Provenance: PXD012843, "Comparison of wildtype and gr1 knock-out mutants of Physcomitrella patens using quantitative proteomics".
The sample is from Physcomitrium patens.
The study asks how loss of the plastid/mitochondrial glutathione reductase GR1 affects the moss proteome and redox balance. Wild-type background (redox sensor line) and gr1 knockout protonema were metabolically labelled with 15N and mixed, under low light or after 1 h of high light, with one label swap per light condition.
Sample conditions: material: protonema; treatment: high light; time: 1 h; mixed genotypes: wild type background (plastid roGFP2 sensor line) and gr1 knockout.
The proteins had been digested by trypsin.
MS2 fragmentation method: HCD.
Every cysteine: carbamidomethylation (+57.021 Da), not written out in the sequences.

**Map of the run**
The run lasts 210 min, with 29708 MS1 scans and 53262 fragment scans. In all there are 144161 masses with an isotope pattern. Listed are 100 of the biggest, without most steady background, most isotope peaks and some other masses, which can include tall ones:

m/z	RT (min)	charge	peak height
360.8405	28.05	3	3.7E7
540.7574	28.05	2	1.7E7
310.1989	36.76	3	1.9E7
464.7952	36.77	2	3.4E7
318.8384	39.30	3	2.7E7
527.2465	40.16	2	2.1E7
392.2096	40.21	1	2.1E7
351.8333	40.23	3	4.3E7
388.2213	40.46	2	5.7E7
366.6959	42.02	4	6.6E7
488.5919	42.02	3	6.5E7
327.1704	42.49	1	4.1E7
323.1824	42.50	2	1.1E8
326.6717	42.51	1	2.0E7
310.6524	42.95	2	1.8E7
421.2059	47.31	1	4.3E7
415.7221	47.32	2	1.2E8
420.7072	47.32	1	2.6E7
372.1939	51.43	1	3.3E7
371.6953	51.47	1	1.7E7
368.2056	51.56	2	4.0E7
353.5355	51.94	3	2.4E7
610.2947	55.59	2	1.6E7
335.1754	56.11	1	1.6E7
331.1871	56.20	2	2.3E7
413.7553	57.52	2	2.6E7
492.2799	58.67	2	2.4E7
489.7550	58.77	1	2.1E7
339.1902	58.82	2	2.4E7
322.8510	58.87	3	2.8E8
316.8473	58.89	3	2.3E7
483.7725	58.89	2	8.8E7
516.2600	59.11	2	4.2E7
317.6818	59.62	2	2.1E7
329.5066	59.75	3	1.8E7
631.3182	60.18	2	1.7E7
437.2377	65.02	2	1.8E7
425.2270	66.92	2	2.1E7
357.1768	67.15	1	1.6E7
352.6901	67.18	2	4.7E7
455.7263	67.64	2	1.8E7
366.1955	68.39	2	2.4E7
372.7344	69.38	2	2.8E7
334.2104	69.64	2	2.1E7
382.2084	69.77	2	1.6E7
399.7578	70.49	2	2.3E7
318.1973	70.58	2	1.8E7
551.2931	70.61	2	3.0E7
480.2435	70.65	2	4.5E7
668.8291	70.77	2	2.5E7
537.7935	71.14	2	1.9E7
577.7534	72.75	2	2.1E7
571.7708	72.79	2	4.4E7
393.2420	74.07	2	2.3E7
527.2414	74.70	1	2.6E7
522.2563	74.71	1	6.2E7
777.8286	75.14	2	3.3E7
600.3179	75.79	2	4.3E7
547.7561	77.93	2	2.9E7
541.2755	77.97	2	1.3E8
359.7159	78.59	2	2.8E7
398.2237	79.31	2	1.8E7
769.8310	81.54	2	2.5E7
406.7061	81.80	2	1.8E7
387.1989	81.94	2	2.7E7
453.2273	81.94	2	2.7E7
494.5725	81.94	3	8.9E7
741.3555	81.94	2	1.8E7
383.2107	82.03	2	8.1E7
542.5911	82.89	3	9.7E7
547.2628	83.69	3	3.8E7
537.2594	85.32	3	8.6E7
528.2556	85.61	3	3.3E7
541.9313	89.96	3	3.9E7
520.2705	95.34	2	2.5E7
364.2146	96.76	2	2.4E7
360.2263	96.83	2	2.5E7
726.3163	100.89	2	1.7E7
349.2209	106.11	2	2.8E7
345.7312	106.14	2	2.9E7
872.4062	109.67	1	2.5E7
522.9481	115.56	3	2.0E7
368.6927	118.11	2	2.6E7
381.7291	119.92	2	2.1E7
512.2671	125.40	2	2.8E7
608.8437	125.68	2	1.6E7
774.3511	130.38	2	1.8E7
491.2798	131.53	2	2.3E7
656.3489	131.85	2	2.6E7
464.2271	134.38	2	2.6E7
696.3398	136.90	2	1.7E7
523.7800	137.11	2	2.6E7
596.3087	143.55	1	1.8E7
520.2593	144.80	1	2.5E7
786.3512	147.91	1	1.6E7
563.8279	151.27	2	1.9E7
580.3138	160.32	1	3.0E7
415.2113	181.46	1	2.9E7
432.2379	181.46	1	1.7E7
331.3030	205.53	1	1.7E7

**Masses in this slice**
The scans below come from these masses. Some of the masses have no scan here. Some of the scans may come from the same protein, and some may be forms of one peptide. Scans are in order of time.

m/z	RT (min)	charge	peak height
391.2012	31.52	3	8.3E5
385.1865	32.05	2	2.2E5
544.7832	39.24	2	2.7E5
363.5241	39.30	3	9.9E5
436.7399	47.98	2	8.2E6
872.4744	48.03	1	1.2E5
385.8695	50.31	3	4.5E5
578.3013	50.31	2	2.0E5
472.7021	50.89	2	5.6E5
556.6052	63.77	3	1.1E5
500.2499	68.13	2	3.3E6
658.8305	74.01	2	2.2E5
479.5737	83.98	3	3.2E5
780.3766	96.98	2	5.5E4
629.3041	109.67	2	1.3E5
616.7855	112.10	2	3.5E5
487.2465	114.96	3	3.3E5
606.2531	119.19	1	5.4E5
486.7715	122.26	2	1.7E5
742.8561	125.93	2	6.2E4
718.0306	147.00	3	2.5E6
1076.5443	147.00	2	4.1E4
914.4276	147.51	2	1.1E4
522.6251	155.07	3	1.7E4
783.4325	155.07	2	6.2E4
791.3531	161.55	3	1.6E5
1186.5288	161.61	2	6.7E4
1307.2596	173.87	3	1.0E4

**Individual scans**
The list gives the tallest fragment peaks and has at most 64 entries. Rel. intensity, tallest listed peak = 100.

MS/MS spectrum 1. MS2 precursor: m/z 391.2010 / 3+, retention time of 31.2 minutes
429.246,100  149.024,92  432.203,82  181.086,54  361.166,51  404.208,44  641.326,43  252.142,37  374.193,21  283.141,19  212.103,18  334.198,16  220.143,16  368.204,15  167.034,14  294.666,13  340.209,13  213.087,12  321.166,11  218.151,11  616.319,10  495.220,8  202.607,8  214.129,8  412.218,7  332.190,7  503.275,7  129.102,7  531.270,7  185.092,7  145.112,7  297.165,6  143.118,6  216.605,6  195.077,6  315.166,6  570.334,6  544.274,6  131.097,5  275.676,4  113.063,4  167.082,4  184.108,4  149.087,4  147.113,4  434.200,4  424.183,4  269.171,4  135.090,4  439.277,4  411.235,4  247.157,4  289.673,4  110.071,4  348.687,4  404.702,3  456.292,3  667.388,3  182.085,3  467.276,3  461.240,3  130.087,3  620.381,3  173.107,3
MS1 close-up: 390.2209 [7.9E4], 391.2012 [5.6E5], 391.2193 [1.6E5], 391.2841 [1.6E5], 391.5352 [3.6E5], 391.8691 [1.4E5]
First choice: RGM(ox)AVPDPNAK
Est. probability: 0.99
Protein: Lipoxygenase (LOC112292633, A9U1H4)
Peaks accounted for: 429.246 -> y4, 432.203 -> b4, 181.086 -> b3(2+), 361.166 -> b3, 404.208 -> a4, 641.326 -> y6, 283.141 -> internal-PNA, 212.103 -> internal-PN, 368.204 -> b4-CH4SO, 213.087 -> internal-PD, 321.166 -> y6(2+), 218.151 -> y2, 495.220 -> internal-PDPNA, 214.129 -> b2, 412.218 -> y4-NH3, 332.190 -> y3, 503.275 -> a5, 129.102 -> y1-H2O, 531.270 -> b5, 185.092 -> internal-PD-CO, 297.165 -> b3-CH4SO, 216.605 -> b4(2+), 315.166 -> y3-NH3, 544.274 -> y5, 184.108 -> internal-PN-CO, 147.113 -> y1, 424.183 -> internal-PDPN, 411.235 -> y4-H2O, 467.276 -> b5-CH4SO, 130.087 -> y1-NH3

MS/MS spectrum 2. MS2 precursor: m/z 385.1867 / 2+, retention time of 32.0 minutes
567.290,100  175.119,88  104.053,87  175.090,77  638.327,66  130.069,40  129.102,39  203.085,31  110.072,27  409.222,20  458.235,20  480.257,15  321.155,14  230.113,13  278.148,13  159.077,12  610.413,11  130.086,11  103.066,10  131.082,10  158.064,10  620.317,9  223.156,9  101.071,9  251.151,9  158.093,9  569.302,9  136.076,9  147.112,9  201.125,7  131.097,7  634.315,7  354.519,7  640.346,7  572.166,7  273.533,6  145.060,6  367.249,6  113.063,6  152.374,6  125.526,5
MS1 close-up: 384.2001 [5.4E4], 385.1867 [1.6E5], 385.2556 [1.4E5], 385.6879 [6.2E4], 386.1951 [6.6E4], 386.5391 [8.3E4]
First choice: MASAAYR
Est. probability: 0.99
Protein: Lipoxygenase (LOC112292633, A9U1H4)
Peaks accounted for: 567.290 -> y5, 175.119 -> y1, 104.053 -> imm. M, 175.090 -> a2, 638.327 -> y6, 203.085 -> b2, 409.222 -> y3, 480.257 -> y4, 321.155 -> y2-NH3, 230.113 -> internal-ASA, 159.077 -> internal-AS, 131.082 -> internal-AS-CO, 620.317 -> y6-H2O, 158.093 -> y1-NH3, 136.076 -> imm. Y

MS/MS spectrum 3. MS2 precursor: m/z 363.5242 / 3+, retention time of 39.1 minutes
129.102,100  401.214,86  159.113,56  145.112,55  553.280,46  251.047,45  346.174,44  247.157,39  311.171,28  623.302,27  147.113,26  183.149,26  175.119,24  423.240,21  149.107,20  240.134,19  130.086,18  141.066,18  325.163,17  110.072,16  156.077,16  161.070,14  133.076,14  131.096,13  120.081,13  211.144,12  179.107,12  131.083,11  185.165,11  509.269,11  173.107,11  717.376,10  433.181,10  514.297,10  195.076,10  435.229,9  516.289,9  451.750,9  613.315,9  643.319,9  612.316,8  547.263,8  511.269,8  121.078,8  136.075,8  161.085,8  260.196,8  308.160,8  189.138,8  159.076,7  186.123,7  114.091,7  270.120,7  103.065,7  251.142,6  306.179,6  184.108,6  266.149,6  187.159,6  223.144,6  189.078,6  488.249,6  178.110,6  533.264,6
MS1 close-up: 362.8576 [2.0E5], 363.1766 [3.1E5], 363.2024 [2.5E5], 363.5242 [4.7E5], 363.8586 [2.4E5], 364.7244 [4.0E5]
First choice: ADGKDNDLLK
Est. probability: 0.90
Protein: Lipoxygenase (LOC112292633, A9U1H4)
Peaks accounted for: 129.102 -> y1-H2O, 147.113 -> y1, 423.240 -> y7(2+), 130.086 -> y1-NH3, 509.269 -> y9(2+), 717.376 -> y6, 451.750 -> y8(2+), 260.196 -> y2, 159.076 -> a2

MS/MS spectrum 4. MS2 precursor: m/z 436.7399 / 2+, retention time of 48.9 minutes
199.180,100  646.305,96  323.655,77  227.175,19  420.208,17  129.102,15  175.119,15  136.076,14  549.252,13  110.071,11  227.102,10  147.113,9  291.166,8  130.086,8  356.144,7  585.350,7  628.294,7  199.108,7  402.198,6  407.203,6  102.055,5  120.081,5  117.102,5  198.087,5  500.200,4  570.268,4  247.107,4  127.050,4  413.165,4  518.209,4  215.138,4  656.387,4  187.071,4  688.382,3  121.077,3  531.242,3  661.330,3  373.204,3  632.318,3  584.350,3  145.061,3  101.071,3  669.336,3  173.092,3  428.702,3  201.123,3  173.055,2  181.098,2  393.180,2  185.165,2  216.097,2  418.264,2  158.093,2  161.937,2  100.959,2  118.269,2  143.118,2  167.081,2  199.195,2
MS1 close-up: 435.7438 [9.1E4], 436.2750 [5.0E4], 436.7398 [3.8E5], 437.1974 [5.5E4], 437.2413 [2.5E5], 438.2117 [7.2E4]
First choice: LIPEEGSK
Est. probability: 0.99
Protein: Lipoxygenase (LOC112292633, A9U1H4)
Peaks accounted for: 199.180 -> a2, 646.305 -> y6, 323.655 -> y6(2+), 227.175 -> b2, 420.208 -> y4, 129.102 -> y1-H2O, 549.252 -> y5, 227.102 -> internal-PE, 147.113 -> y1, 291.166 -> y3, 130.086 -> y1-NH3, 356.144 -> internal-PEE, 628.294 -> y6-H2O, 199.108 -> internal-PE-CO, 402.198 -> y4-H2O, 102.055 -> imm. E, 500.200 -> internal-PEEGS, 127.050 -> internal-GS-H2O, 413.165 -> internal-PEEG, 187.071 -> internal-EG, 531.242 -> y5-H2O, 145.061 -> internal-GS

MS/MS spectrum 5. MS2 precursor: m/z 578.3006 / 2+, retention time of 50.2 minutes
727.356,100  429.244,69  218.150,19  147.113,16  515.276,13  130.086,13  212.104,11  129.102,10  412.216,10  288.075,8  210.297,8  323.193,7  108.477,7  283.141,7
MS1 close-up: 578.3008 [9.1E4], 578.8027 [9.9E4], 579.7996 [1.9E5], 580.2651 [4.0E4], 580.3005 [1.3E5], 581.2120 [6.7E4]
Relative to scan 1, this peptide measures about 15.99 Da lighter. Shared peaks include scan 1's y1, y2 and y4. Shifted by that mass: that scan's b5 to 515.276.
First choice: RGMAVPDPNAK
Est. probability: 0.90
Protein: Lipoxygenase (LOC112292633, A9U1H4)
Peaks accounted for: 727.356 -> b7, 429.244 -> y4, 218.150 -> y2, 147.113 -> y1, 515.276 -> b5, 130.086 -> y1-NH3, 212.104 -> internal-PN, 129.102 -> y1-H2O, 412.216 -> y4-NH3, 283.141 -> internal-PNA

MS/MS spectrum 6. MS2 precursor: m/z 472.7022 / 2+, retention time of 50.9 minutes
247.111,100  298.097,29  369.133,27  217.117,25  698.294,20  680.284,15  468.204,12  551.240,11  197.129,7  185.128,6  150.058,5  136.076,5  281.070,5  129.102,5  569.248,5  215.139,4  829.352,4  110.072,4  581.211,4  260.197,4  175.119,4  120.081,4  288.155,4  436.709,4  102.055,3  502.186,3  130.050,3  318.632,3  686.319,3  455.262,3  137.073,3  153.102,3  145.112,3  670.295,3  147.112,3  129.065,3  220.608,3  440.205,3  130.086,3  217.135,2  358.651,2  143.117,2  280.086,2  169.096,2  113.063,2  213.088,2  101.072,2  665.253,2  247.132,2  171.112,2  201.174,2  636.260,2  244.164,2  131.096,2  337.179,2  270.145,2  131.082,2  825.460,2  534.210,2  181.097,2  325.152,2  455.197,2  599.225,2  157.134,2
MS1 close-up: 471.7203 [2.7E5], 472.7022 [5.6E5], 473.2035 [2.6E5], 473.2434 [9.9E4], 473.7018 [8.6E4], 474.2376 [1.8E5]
First choice: CHAVTEPM
Est. probability: 0.99
Protein: Lipoxygenase (LOC112292633, A9U1H4)
Peaks accounted for: 247.111 -> y2, 298.097 -> b2, 369.133 -> b3, 698.294 -> b6, 680.284 -> b6-H2O, 468.204 -> b4, 551.240 -> b5-H2O, 150.058 -> y1, 569.248 -> b5, 110.072 -> imm. H, 102.055 -> imm. E, 670.295 -> a6, 440.205 -> a4, 143.117 -> internal-AV-CO, 280.086 -> b2-H2O, 171.112 -> internal-AV

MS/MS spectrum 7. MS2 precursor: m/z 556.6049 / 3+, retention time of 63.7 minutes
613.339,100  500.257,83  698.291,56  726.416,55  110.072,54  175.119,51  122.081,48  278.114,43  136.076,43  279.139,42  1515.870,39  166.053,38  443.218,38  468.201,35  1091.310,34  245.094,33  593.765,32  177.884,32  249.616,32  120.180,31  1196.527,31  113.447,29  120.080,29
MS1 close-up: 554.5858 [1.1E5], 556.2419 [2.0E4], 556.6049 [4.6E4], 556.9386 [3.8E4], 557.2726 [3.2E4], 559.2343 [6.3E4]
First choice: CHAVTEPM(ox)IISTHR
Est. probability: 0.90
Protein: Lipoxygenase (LOC112292633, A9U1H4)
Peaks accounted for: 613.339 -> y5, 500.257 -> y4, 698.291 -> b6, 110.072 -> imm. H, 175.119 -> y1, 468.201 -> b4, 245.094 -> internal-PM(ox)

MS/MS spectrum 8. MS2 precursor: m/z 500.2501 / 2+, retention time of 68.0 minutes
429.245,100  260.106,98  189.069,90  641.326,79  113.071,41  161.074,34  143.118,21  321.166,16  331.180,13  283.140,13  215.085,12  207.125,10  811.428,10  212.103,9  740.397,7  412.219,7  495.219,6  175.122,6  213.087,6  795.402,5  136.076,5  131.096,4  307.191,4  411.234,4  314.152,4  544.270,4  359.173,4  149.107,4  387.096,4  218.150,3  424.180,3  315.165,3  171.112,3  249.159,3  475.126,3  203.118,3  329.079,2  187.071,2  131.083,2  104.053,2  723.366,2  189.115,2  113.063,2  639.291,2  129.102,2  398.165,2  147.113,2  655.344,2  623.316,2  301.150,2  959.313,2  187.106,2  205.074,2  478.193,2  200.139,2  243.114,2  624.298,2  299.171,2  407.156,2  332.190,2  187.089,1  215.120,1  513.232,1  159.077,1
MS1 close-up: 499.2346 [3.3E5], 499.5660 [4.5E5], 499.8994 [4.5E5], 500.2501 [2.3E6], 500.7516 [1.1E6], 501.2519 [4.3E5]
Compared with scan 5, this peptide measures about 156.10 Da lighter. The peaks in common include scan 5's y1, y2 and y4. Shifted by that mass: scan 5's b5 to 359.173 (b4 here).
First choice: GMAVPDPNAK
Est. probability: 0.99
Protein: Lipoxygenase (LOC112292633, A9U1H4)
Peaks accounted for: 429.245 -> y4, 260.106 -> b3, 189.069 -> b2, 641.326 -> y6, 161.074 -> a2, 143.118 -> internal-AV-CO, 321.166 -> y6(2+), 331.180 -> a4, 283.140 -> internal-PNA, 811.428 -> y8, 212.103 -> internal-PN, 740.397 -> y7, 412.219 -> y4-NH3, 495.219 -> internal-PDPNA, 213.087 -> internal-PD, 411.234 -> y4-H2O, 544.270 -> y5, 359.173 -> b4, 218.150 -> y2, 424.180 -> internal-PDPN, 315.165 -> y3-NH3, 171.112 -> internal-AV, 104.053 -> imm. M, 723.366 -> y7-NH3, 129.102 -> y1-H2O, 398.165 -> internal-DPNA, 147.113 -> y1, 623.316 -> y6-H2O, 200.139 -> y2-H2O, 624.298 -> y6-NH3, 332.190 -> y3

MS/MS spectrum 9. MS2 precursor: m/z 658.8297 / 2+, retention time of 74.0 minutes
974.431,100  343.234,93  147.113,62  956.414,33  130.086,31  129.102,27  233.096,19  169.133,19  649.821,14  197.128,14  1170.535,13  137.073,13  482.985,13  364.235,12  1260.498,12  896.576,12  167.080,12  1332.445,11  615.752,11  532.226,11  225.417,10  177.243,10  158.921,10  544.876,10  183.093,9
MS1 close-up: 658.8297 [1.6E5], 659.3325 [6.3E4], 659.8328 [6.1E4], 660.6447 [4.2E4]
First choice: EMEELRADPVK
Est. probability: 0.60
Next best: anything else (0.40)
Protein: Lipoxygenase (LOC112292633, A9U1H4), if the peptide is right
Peaks accounted for: 974.431 -> b8, 343.234 -> y3, 147.113 -> y1, 956.414 -> b8-H2O, 130.086 -> y1-NH3, 129.102 -> y1-H2O, 233.096 -> a2, 169.133 -> internal-PV-CO, 649.821 -> parent-H2O(2+), 197.128 -> internal-PV, 1170.535 -> b10

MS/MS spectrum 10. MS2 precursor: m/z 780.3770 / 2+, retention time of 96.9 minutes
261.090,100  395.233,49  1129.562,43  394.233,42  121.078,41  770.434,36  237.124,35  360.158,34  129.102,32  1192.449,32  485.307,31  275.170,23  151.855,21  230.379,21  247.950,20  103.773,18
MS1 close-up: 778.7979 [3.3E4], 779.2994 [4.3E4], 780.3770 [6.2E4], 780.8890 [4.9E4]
First choice: MEVATEEPSTPIKQ
Est. probability: 0.90
Protein: inorganic diphosphatase (LOC112282889, A0A2K1KKI7)
Peaks accounted for: 261.090 -> b2, 1129.562 -> y10, 770.434 -> y7, 360.158 -> b3, 485.307 -> y4, 275.170 -> y2

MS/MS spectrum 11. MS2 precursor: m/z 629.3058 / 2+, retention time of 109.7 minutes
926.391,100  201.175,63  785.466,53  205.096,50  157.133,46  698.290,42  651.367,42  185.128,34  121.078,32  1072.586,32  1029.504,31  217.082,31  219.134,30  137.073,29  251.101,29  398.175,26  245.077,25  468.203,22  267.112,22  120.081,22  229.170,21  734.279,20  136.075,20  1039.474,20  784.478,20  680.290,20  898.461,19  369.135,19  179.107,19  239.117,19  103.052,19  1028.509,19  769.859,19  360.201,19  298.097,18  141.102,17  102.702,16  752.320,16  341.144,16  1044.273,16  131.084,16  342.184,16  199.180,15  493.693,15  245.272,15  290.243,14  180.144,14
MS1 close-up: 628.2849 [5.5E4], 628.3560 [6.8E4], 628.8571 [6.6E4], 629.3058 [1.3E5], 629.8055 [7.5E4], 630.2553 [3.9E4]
Compared with scan 6, the neutral mass is about 313.21 Da heavier. Shared peaks include scan 6's b2, b3, b4 and b6.
First choice: CHAVTEPMIIS
Est. probability: 0.99
Protein: Lipoxygenase (LOC112292633, A9U1H4)
Peaks accounted for: 926.391 -> b8, 698.290 -> b6, 219.134 -> y2, 398.175 -> b7(2+), 468.203 -> b4, 1039.474 -> b9, 680.290 -> b6-H2O, 369.135 -> b3, 298.097 -> b2, 341.144 -> a3, 342.184 -> internal-PMI

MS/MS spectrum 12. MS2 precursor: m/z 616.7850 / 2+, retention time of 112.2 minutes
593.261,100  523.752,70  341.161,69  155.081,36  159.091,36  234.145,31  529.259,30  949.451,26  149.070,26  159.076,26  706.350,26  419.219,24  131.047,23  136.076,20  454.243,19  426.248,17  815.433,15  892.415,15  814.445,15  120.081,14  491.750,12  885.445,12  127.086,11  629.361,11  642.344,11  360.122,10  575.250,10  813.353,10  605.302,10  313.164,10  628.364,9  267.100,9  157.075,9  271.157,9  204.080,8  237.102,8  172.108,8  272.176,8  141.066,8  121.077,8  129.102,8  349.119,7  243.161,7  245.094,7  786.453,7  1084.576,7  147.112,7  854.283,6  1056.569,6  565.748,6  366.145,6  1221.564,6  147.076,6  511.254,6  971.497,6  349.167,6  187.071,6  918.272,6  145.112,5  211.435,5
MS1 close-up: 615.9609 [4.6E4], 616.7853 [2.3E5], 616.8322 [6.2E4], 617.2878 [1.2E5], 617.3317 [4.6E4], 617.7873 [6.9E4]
First choice: DAPGWIPM(ox)DSK
Est. probability: 0.99
Protein: Lipoxygenase (LOC112292633, A9U1H4)
Peaks accounted for: 593.261 -> y5, 523.752 -> y9(2+), 341.161 -> internal-PGW, 159.091 -> imm. W, 234.145 -> y2, 529.259 -> y5-CH4SO, 949.451 -> y8, 159.076 -> a2, 706.350 -> y6, 454.243 -> internal-PGWI, 892.415 -> y7, 491.750 -> y9-CH4SO(2+), 885.445 -> y8-CH4SO, 642.344 -> y6-CH4SO, 360.122 -> internal-PM(ox)D, 575.250 -> y5-H2O, 129.102 -> y1-H2O, 147.112 -> y1, 349.167 -> y3, 187.071 -> b2

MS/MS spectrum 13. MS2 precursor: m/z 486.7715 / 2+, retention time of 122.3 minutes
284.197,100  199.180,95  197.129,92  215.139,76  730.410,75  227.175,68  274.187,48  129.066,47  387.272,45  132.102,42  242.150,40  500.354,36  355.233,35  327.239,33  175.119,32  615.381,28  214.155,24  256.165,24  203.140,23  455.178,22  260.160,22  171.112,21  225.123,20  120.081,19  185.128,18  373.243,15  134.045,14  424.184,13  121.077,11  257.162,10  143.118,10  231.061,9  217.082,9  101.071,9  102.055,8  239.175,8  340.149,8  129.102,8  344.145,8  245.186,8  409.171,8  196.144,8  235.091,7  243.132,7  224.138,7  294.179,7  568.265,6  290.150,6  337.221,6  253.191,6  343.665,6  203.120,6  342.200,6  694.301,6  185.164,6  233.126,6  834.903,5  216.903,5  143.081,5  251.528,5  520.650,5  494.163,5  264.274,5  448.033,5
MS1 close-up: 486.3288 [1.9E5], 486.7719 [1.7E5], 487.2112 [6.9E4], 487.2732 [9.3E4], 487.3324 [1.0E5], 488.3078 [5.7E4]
First choice: EIDDLIVR
Est. probability: 0.99
Protein: Lipoxygenase (LOC112292633, A9U1H4)
Peaks accounted for: 215.139 -> a2, 730.410 -> y6, 274.187 -> y2, 387.272 -> y3, 500.354 -> y4, 175.119 -> y1, 615.381 -> y5, 455.178 -> b4-H2O, 225.123 -> b2-H2O, 257.162 -> y2-NH3, 102.055 -> a1, 340.149 -> b3-H2O, 344.145 -> internal-IDD, 243.132 -> b2, 568.265 -> b5-H2O, 342.200 -> internal-DLI

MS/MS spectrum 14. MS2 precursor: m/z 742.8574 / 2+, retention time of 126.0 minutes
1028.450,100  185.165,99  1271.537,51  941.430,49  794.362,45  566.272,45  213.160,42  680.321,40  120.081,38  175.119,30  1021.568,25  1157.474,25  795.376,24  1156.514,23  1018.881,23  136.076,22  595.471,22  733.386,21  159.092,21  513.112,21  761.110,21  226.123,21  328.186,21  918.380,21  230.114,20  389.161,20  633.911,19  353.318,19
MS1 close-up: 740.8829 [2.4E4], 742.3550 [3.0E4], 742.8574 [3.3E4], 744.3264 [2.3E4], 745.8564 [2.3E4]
First choice: VLDQSFNNPYMR as its M+1 isotope
Est. probability: 0.99
Protein: GH3-like protein (PpGH3L1, Q948Q3)
Peaks accounted for: 1028.450 -> y8, 185.165 -> a2, 1271.537 -> y10, 941.430 -> y7, 794.362 -> y6, 566.272 -> y4, 213.160 -> b2, 680.321 -> y5, 120.081 -> imm. F, 175.119 -> y1, 1156.514 -> y9, 136.076 -> imm. Y, 328.186 -> b3

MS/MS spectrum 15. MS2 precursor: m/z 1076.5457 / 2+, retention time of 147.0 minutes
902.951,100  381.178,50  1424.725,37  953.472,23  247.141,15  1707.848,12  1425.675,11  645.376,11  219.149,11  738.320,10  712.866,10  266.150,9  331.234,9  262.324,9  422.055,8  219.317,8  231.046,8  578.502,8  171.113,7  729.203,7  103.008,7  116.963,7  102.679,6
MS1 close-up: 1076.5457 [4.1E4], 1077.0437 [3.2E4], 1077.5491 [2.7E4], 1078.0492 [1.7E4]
First choice: VFTPPADPSETDHIWQLAK
Est. probability: 0.90
Protein: Lipoxygenase (LOC112292633, A9U1H4)
Peaks accounted for: 902.951 -> y16(2+), 381.178 -> internal-PPAD, 1424.725 -> y12, 953.472 -> y17(2+), 247.141 -> b2, 1707.848 -> y15, 645.376 -> y5, 219.149 -> a2, 712.866 -> y12(2+), 266.150 -> internal-PPA, 331.234 -> y3

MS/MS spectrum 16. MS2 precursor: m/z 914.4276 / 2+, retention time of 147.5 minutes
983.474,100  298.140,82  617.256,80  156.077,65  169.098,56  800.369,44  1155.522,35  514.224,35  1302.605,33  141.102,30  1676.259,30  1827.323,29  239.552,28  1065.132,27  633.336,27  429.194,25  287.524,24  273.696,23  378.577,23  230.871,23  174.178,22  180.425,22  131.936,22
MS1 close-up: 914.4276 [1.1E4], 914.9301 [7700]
First choice: LDPAEFGDPTSAITEQH
Est. probability: 0.90
Protein: Lipoxygenase (LOC112292633, A9U1H4)
Peaks accounted for: 983.474 -> y9, 298.140 -> internal-PAE, 617.256 -> internal-PAEFGD, 156.077 -> y1, 800.369 -> y15(2+), 1155.522 -> y11, 514.224 -> y4, 1302.605 -> y12

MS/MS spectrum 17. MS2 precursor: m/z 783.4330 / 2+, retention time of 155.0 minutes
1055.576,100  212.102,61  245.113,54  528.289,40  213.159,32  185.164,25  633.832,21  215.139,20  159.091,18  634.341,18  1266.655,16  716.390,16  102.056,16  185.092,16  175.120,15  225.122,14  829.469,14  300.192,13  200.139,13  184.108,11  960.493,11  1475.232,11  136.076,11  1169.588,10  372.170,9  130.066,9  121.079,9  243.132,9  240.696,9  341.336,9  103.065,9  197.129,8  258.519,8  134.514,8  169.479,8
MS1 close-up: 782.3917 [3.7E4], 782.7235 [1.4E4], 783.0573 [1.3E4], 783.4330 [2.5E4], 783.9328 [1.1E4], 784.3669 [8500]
First choice: VLSPNPELADLIER
Est. probability: 0.90
Protein: GH3-like protein (PpGH3L1, Q948Q3)
Peaks accounted for: 1055.576 -> y9, 212.102 -> internal-PN, 528.289 -> y9(2+), 213.159 -> b2, 185.164 -> a2, 633.832 -> y11(2+), 215.139 -> internal-EL-CO, 1266.655 -> y11, 716.390 -> y6, 102.056 -> imm. E, 185.092 -> internal-SP, 175.120 -> y1, 225.122 -> internal-EL-H2O, 829.469 -> y7, 300.192 -> b3, 184.108 -> internal-PN-CO, 243.132 -> internal-EL

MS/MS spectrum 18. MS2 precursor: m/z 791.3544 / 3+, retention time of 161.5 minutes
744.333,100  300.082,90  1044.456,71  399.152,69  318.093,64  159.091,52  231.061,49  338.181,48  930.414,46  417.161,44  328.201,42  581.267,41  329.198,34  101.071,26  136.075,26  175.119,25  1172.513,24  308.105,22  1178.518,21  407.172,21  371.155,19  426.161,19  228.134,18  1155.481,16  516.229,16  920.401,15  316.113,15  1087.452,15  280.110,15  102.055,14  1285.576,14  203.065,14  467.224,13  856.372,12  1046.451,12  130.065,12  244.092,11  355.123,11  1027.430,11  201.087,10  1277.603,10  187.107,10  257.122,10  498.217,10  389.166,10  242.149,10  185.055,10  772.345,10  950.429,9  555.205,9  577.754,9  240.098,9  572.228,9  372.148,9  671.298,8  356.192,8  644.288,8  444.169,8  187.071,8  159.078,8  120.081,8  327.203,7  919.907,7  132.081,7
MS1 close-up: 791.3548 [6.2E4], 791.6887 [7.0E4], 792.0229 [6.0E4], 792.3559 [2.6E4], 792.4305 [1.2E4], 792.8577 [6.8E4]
First choice: DDSVVQQDAELQNWYNEYR
Est. probability: 0.99
Protein: Lipoxygenase (LOC112292633, A9U1H4)
Peaks accounted for: 744.333 -> y5, 300.082 -> b3-H2O, 1044.456 -> y7, 399.152 -> b4-H2O, 318.093 -> b3, 159.091 -> imm. W, 231.061 -> b2, 338.181 -> y2, 930.414 -> y6, 417.161 -> b4, 581.267 -> y4, 101.071 -> imm. Q, 136.075 -> imm. Y, 175.119 -> y1, 1172.513 -> y8, 228.134 -> internal-VQ, 1155.481 -> y8-NH3, 516.229 -> b5, 920.401 -> y14-NH3(2+), 316.113 -> internal-DAE, 1087.452 -> b10, 102.055 -> imm. E, 203.065 -> a2, 467.224 -> y3, 856.372 -> y13-NH3(2+), 244.092 -> internal-QD, 1027.430 -> y7-NH3, 201.087 -> internal-AE, 187.107 -> internal-SV, 257.122 -> internal-QQ, 498.217 -> b5-H2O, 389.166 -> a4, 242.149 -> internal-LQ, 772.345 -> b7, 577.754 -> y8-H2O(2+), 372.148 -> internal-QQD, 356.192 -> internal-VQQ, 644.288 -> b6, 444.169 -> internal-QDAE, 187.071 -> internal-DA, 327.203 -> internal-VVQ, 919.907 -> y14-H2O(2+)

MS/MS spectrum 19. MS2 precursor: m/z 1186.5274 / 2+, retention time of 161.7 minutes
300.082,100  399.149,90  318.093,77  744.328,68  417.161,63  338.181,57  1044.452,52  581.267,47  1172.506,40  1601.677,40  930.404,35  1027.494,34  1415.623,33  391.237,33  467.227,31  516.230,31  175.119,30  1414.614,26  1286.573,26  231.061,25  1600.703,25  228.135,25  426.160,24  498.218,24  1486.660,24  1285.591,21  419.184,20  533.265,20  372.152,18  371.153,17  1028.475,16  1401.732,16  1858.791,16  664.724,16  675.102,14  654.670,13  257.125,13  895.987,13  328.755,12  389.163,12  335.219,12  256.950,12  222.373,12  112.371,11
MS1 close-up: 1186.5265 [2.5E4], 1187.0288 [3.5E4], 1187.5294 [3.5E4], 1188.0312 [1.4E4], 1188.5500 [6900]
The same neutral mass as scan 18, at another charge and at about the same time. The peaks in common include that scan's y1, y2, y3, y4, y5, y6, y7 and y8.
First choice: DDSVVQQDAELQNWYNEYR
Est. probability: 0.99
Protein: Lipoxygenase (LOC112292633, A9U1H4)
Peaks accounted for: 300.082 -> b3-H2O, 399.149 -> b4-H2O, 318.093 -> b3, 744.328 -> y5, 417.161 -> b4, 338.181 -> y2, 1044.452 -> y7, 581.267 -> y4, 1172.506 -> y8, 930.404 -> y6, 467.227 -> y3, 516.230 -> b5, 175.119 -> y1, 231.061 -> b2, 1600.703 -> y12, 228.135 -> internal-VQ, 498.218 -> b5-H2O, 1285.591 -> y9, 372.152 -> internal-QQD, 257.125 -> internal-QQ, 389.163 -> a4

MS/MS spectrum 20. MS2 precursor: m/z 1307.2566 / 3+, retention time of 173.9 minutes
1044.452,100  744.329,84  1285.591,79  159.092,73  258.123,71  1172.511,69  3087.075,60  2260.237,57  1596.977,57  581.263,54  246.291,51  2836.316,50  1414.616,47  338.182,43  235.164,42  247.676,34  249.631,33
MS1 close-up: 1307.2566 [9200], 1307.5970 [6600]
First choice: AWN(deam)TEYVDIYYKDDSVVQQDAELQNWYNEYR as its M+1 isotope
Est. probability: 0.45
Next best: AWNTEYVDIYYKDDSVVQQDAELQNWYNEYR as its M+2 isotope (0.25); AWNTEYVDIYYKDDSVVQQ(deam)DAELQNWYNEYR as its M+1 isotope (0.10); AWNTEYVDIYYKDDSVVQ(deam)QDAELQNWYNEYR as its M+1 isotope (0.10)
Protein: Lipoxygenase (LOC112292633, A9U1H4)
Peaks accounted for under the best match: 1044.452 -> y7, 744.329 -> y5, 1285.591 -> y9, 159.092 -> imm. W, 258.123 -> b2, 1172.511 -> y8, 581.263 -> y4, 338.182 -> y2

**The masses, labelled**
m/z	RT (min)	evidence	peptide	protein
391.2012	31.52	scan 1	RGM(ox)AVPDPNAK	Lipoxygenase (A9U1H4)
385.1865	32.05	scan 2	MASAAYR	Lipoxygenase (A9U1H4)
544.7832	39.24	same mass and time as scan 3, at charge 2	ADGKDNDLLK	Lipoxygenase (A9U1H4)
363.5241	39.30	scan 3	ADGKDNDLLK	Lipoxygenase (A9U1H4)
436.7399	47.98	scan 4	LIPEEGSK	Lipoxygenase (A9U1H4)
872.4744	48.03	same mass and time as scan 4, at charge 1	LIPEEGSK	Lipoxygenase (A9U1H4)
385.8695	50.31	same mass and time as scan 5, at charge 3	RGMAVPDPNAK	Lipoxygenase (A9U1H4)
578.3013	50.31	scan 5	RGMAVPDPNAK	Lipoxygenase (A9U1H4)
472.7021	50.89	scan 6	CHAVTEPM	Lipoxygenase (A9U1H4)
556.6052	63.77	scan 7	CHAVTEPM(ox)IISTHR	Lipoxygenase (A9U1H4)
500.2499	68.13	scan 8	GMAVPDPNAK	Lipoxygenase (A9U1H4)
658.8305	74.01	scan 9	EMEELRADPVK (uncertain)	Lipoxygenase (A9U1H4), if the peptide is right
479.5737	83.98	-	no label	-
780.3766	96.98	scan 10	MEVATEEPSTPIKQ	inorganic diphosphatase (A0A2K1KKI7)
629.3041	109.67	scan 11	CHAVTEPMIIS	Lipoxygenase (A9U1H4)
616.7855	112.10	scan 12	DAPGWIPM(ox)DSK	Lipoxygenase (A9U1H4)
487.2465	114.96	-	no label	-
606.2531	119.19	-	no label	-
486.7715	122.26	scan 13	EIDDLIVR	Lipoxygenase (A9U1H4)
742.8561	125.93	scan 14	VLDQSFNNPYMR as its M+1 isotope	PpGH3L1
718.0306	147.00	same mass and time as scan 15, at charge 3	VFTPPADPSETDHIWQLAK	Lipoxygenase (A9U1H4)
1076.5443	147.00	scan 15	VFTPPADPSETDHIWQLAK	Lipoxygenase (A9U1H4)
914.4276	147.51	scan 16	LDPAEFGDPTSAITEQH	Lipoxygenase (A9U1H4)
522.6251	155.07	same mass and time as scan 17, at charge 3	VLSPNPELADLIER	PpGH3L1
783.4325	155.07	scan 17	VLSPNPELADLIER	PpGH3L1
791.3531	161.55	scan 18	DDSVVQQDAELQNWYNEYR	Lipoxygenase (A9U1H4)
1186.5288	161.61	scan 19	DDSVVQQDAELQNWYNEYR	Lipoxygenase (A9U1H4)
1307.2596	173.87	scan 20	AWN(deam)TEYVDIYYKDDSVVQQDAELQNWYNEYR as its M+1 isotope (uncertain)	Lipoxygenase (A9U1H4)

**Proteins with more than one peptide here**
- Scans 1, 2, 3, 4, 5, 6, 7, 8, 11, 12, 13, 15, 16, 18, 19 and 20: 14 peptides of Lipoxygenase (LOC112292633, A9U1H4). These scans cover residues 399-408, 453-469, 549-567, 587-600, 650-656, 673-683, 708-738, 747-757, 799-806 and 875-882 of its 922 residues. Scan 9 may belong here too.
- Scans 14 and 17: 2 peptides of GH3-like protein (PpGH3L1, Q948Q3). These scans cover residues 271-284 and 506-517 of its 599 residues.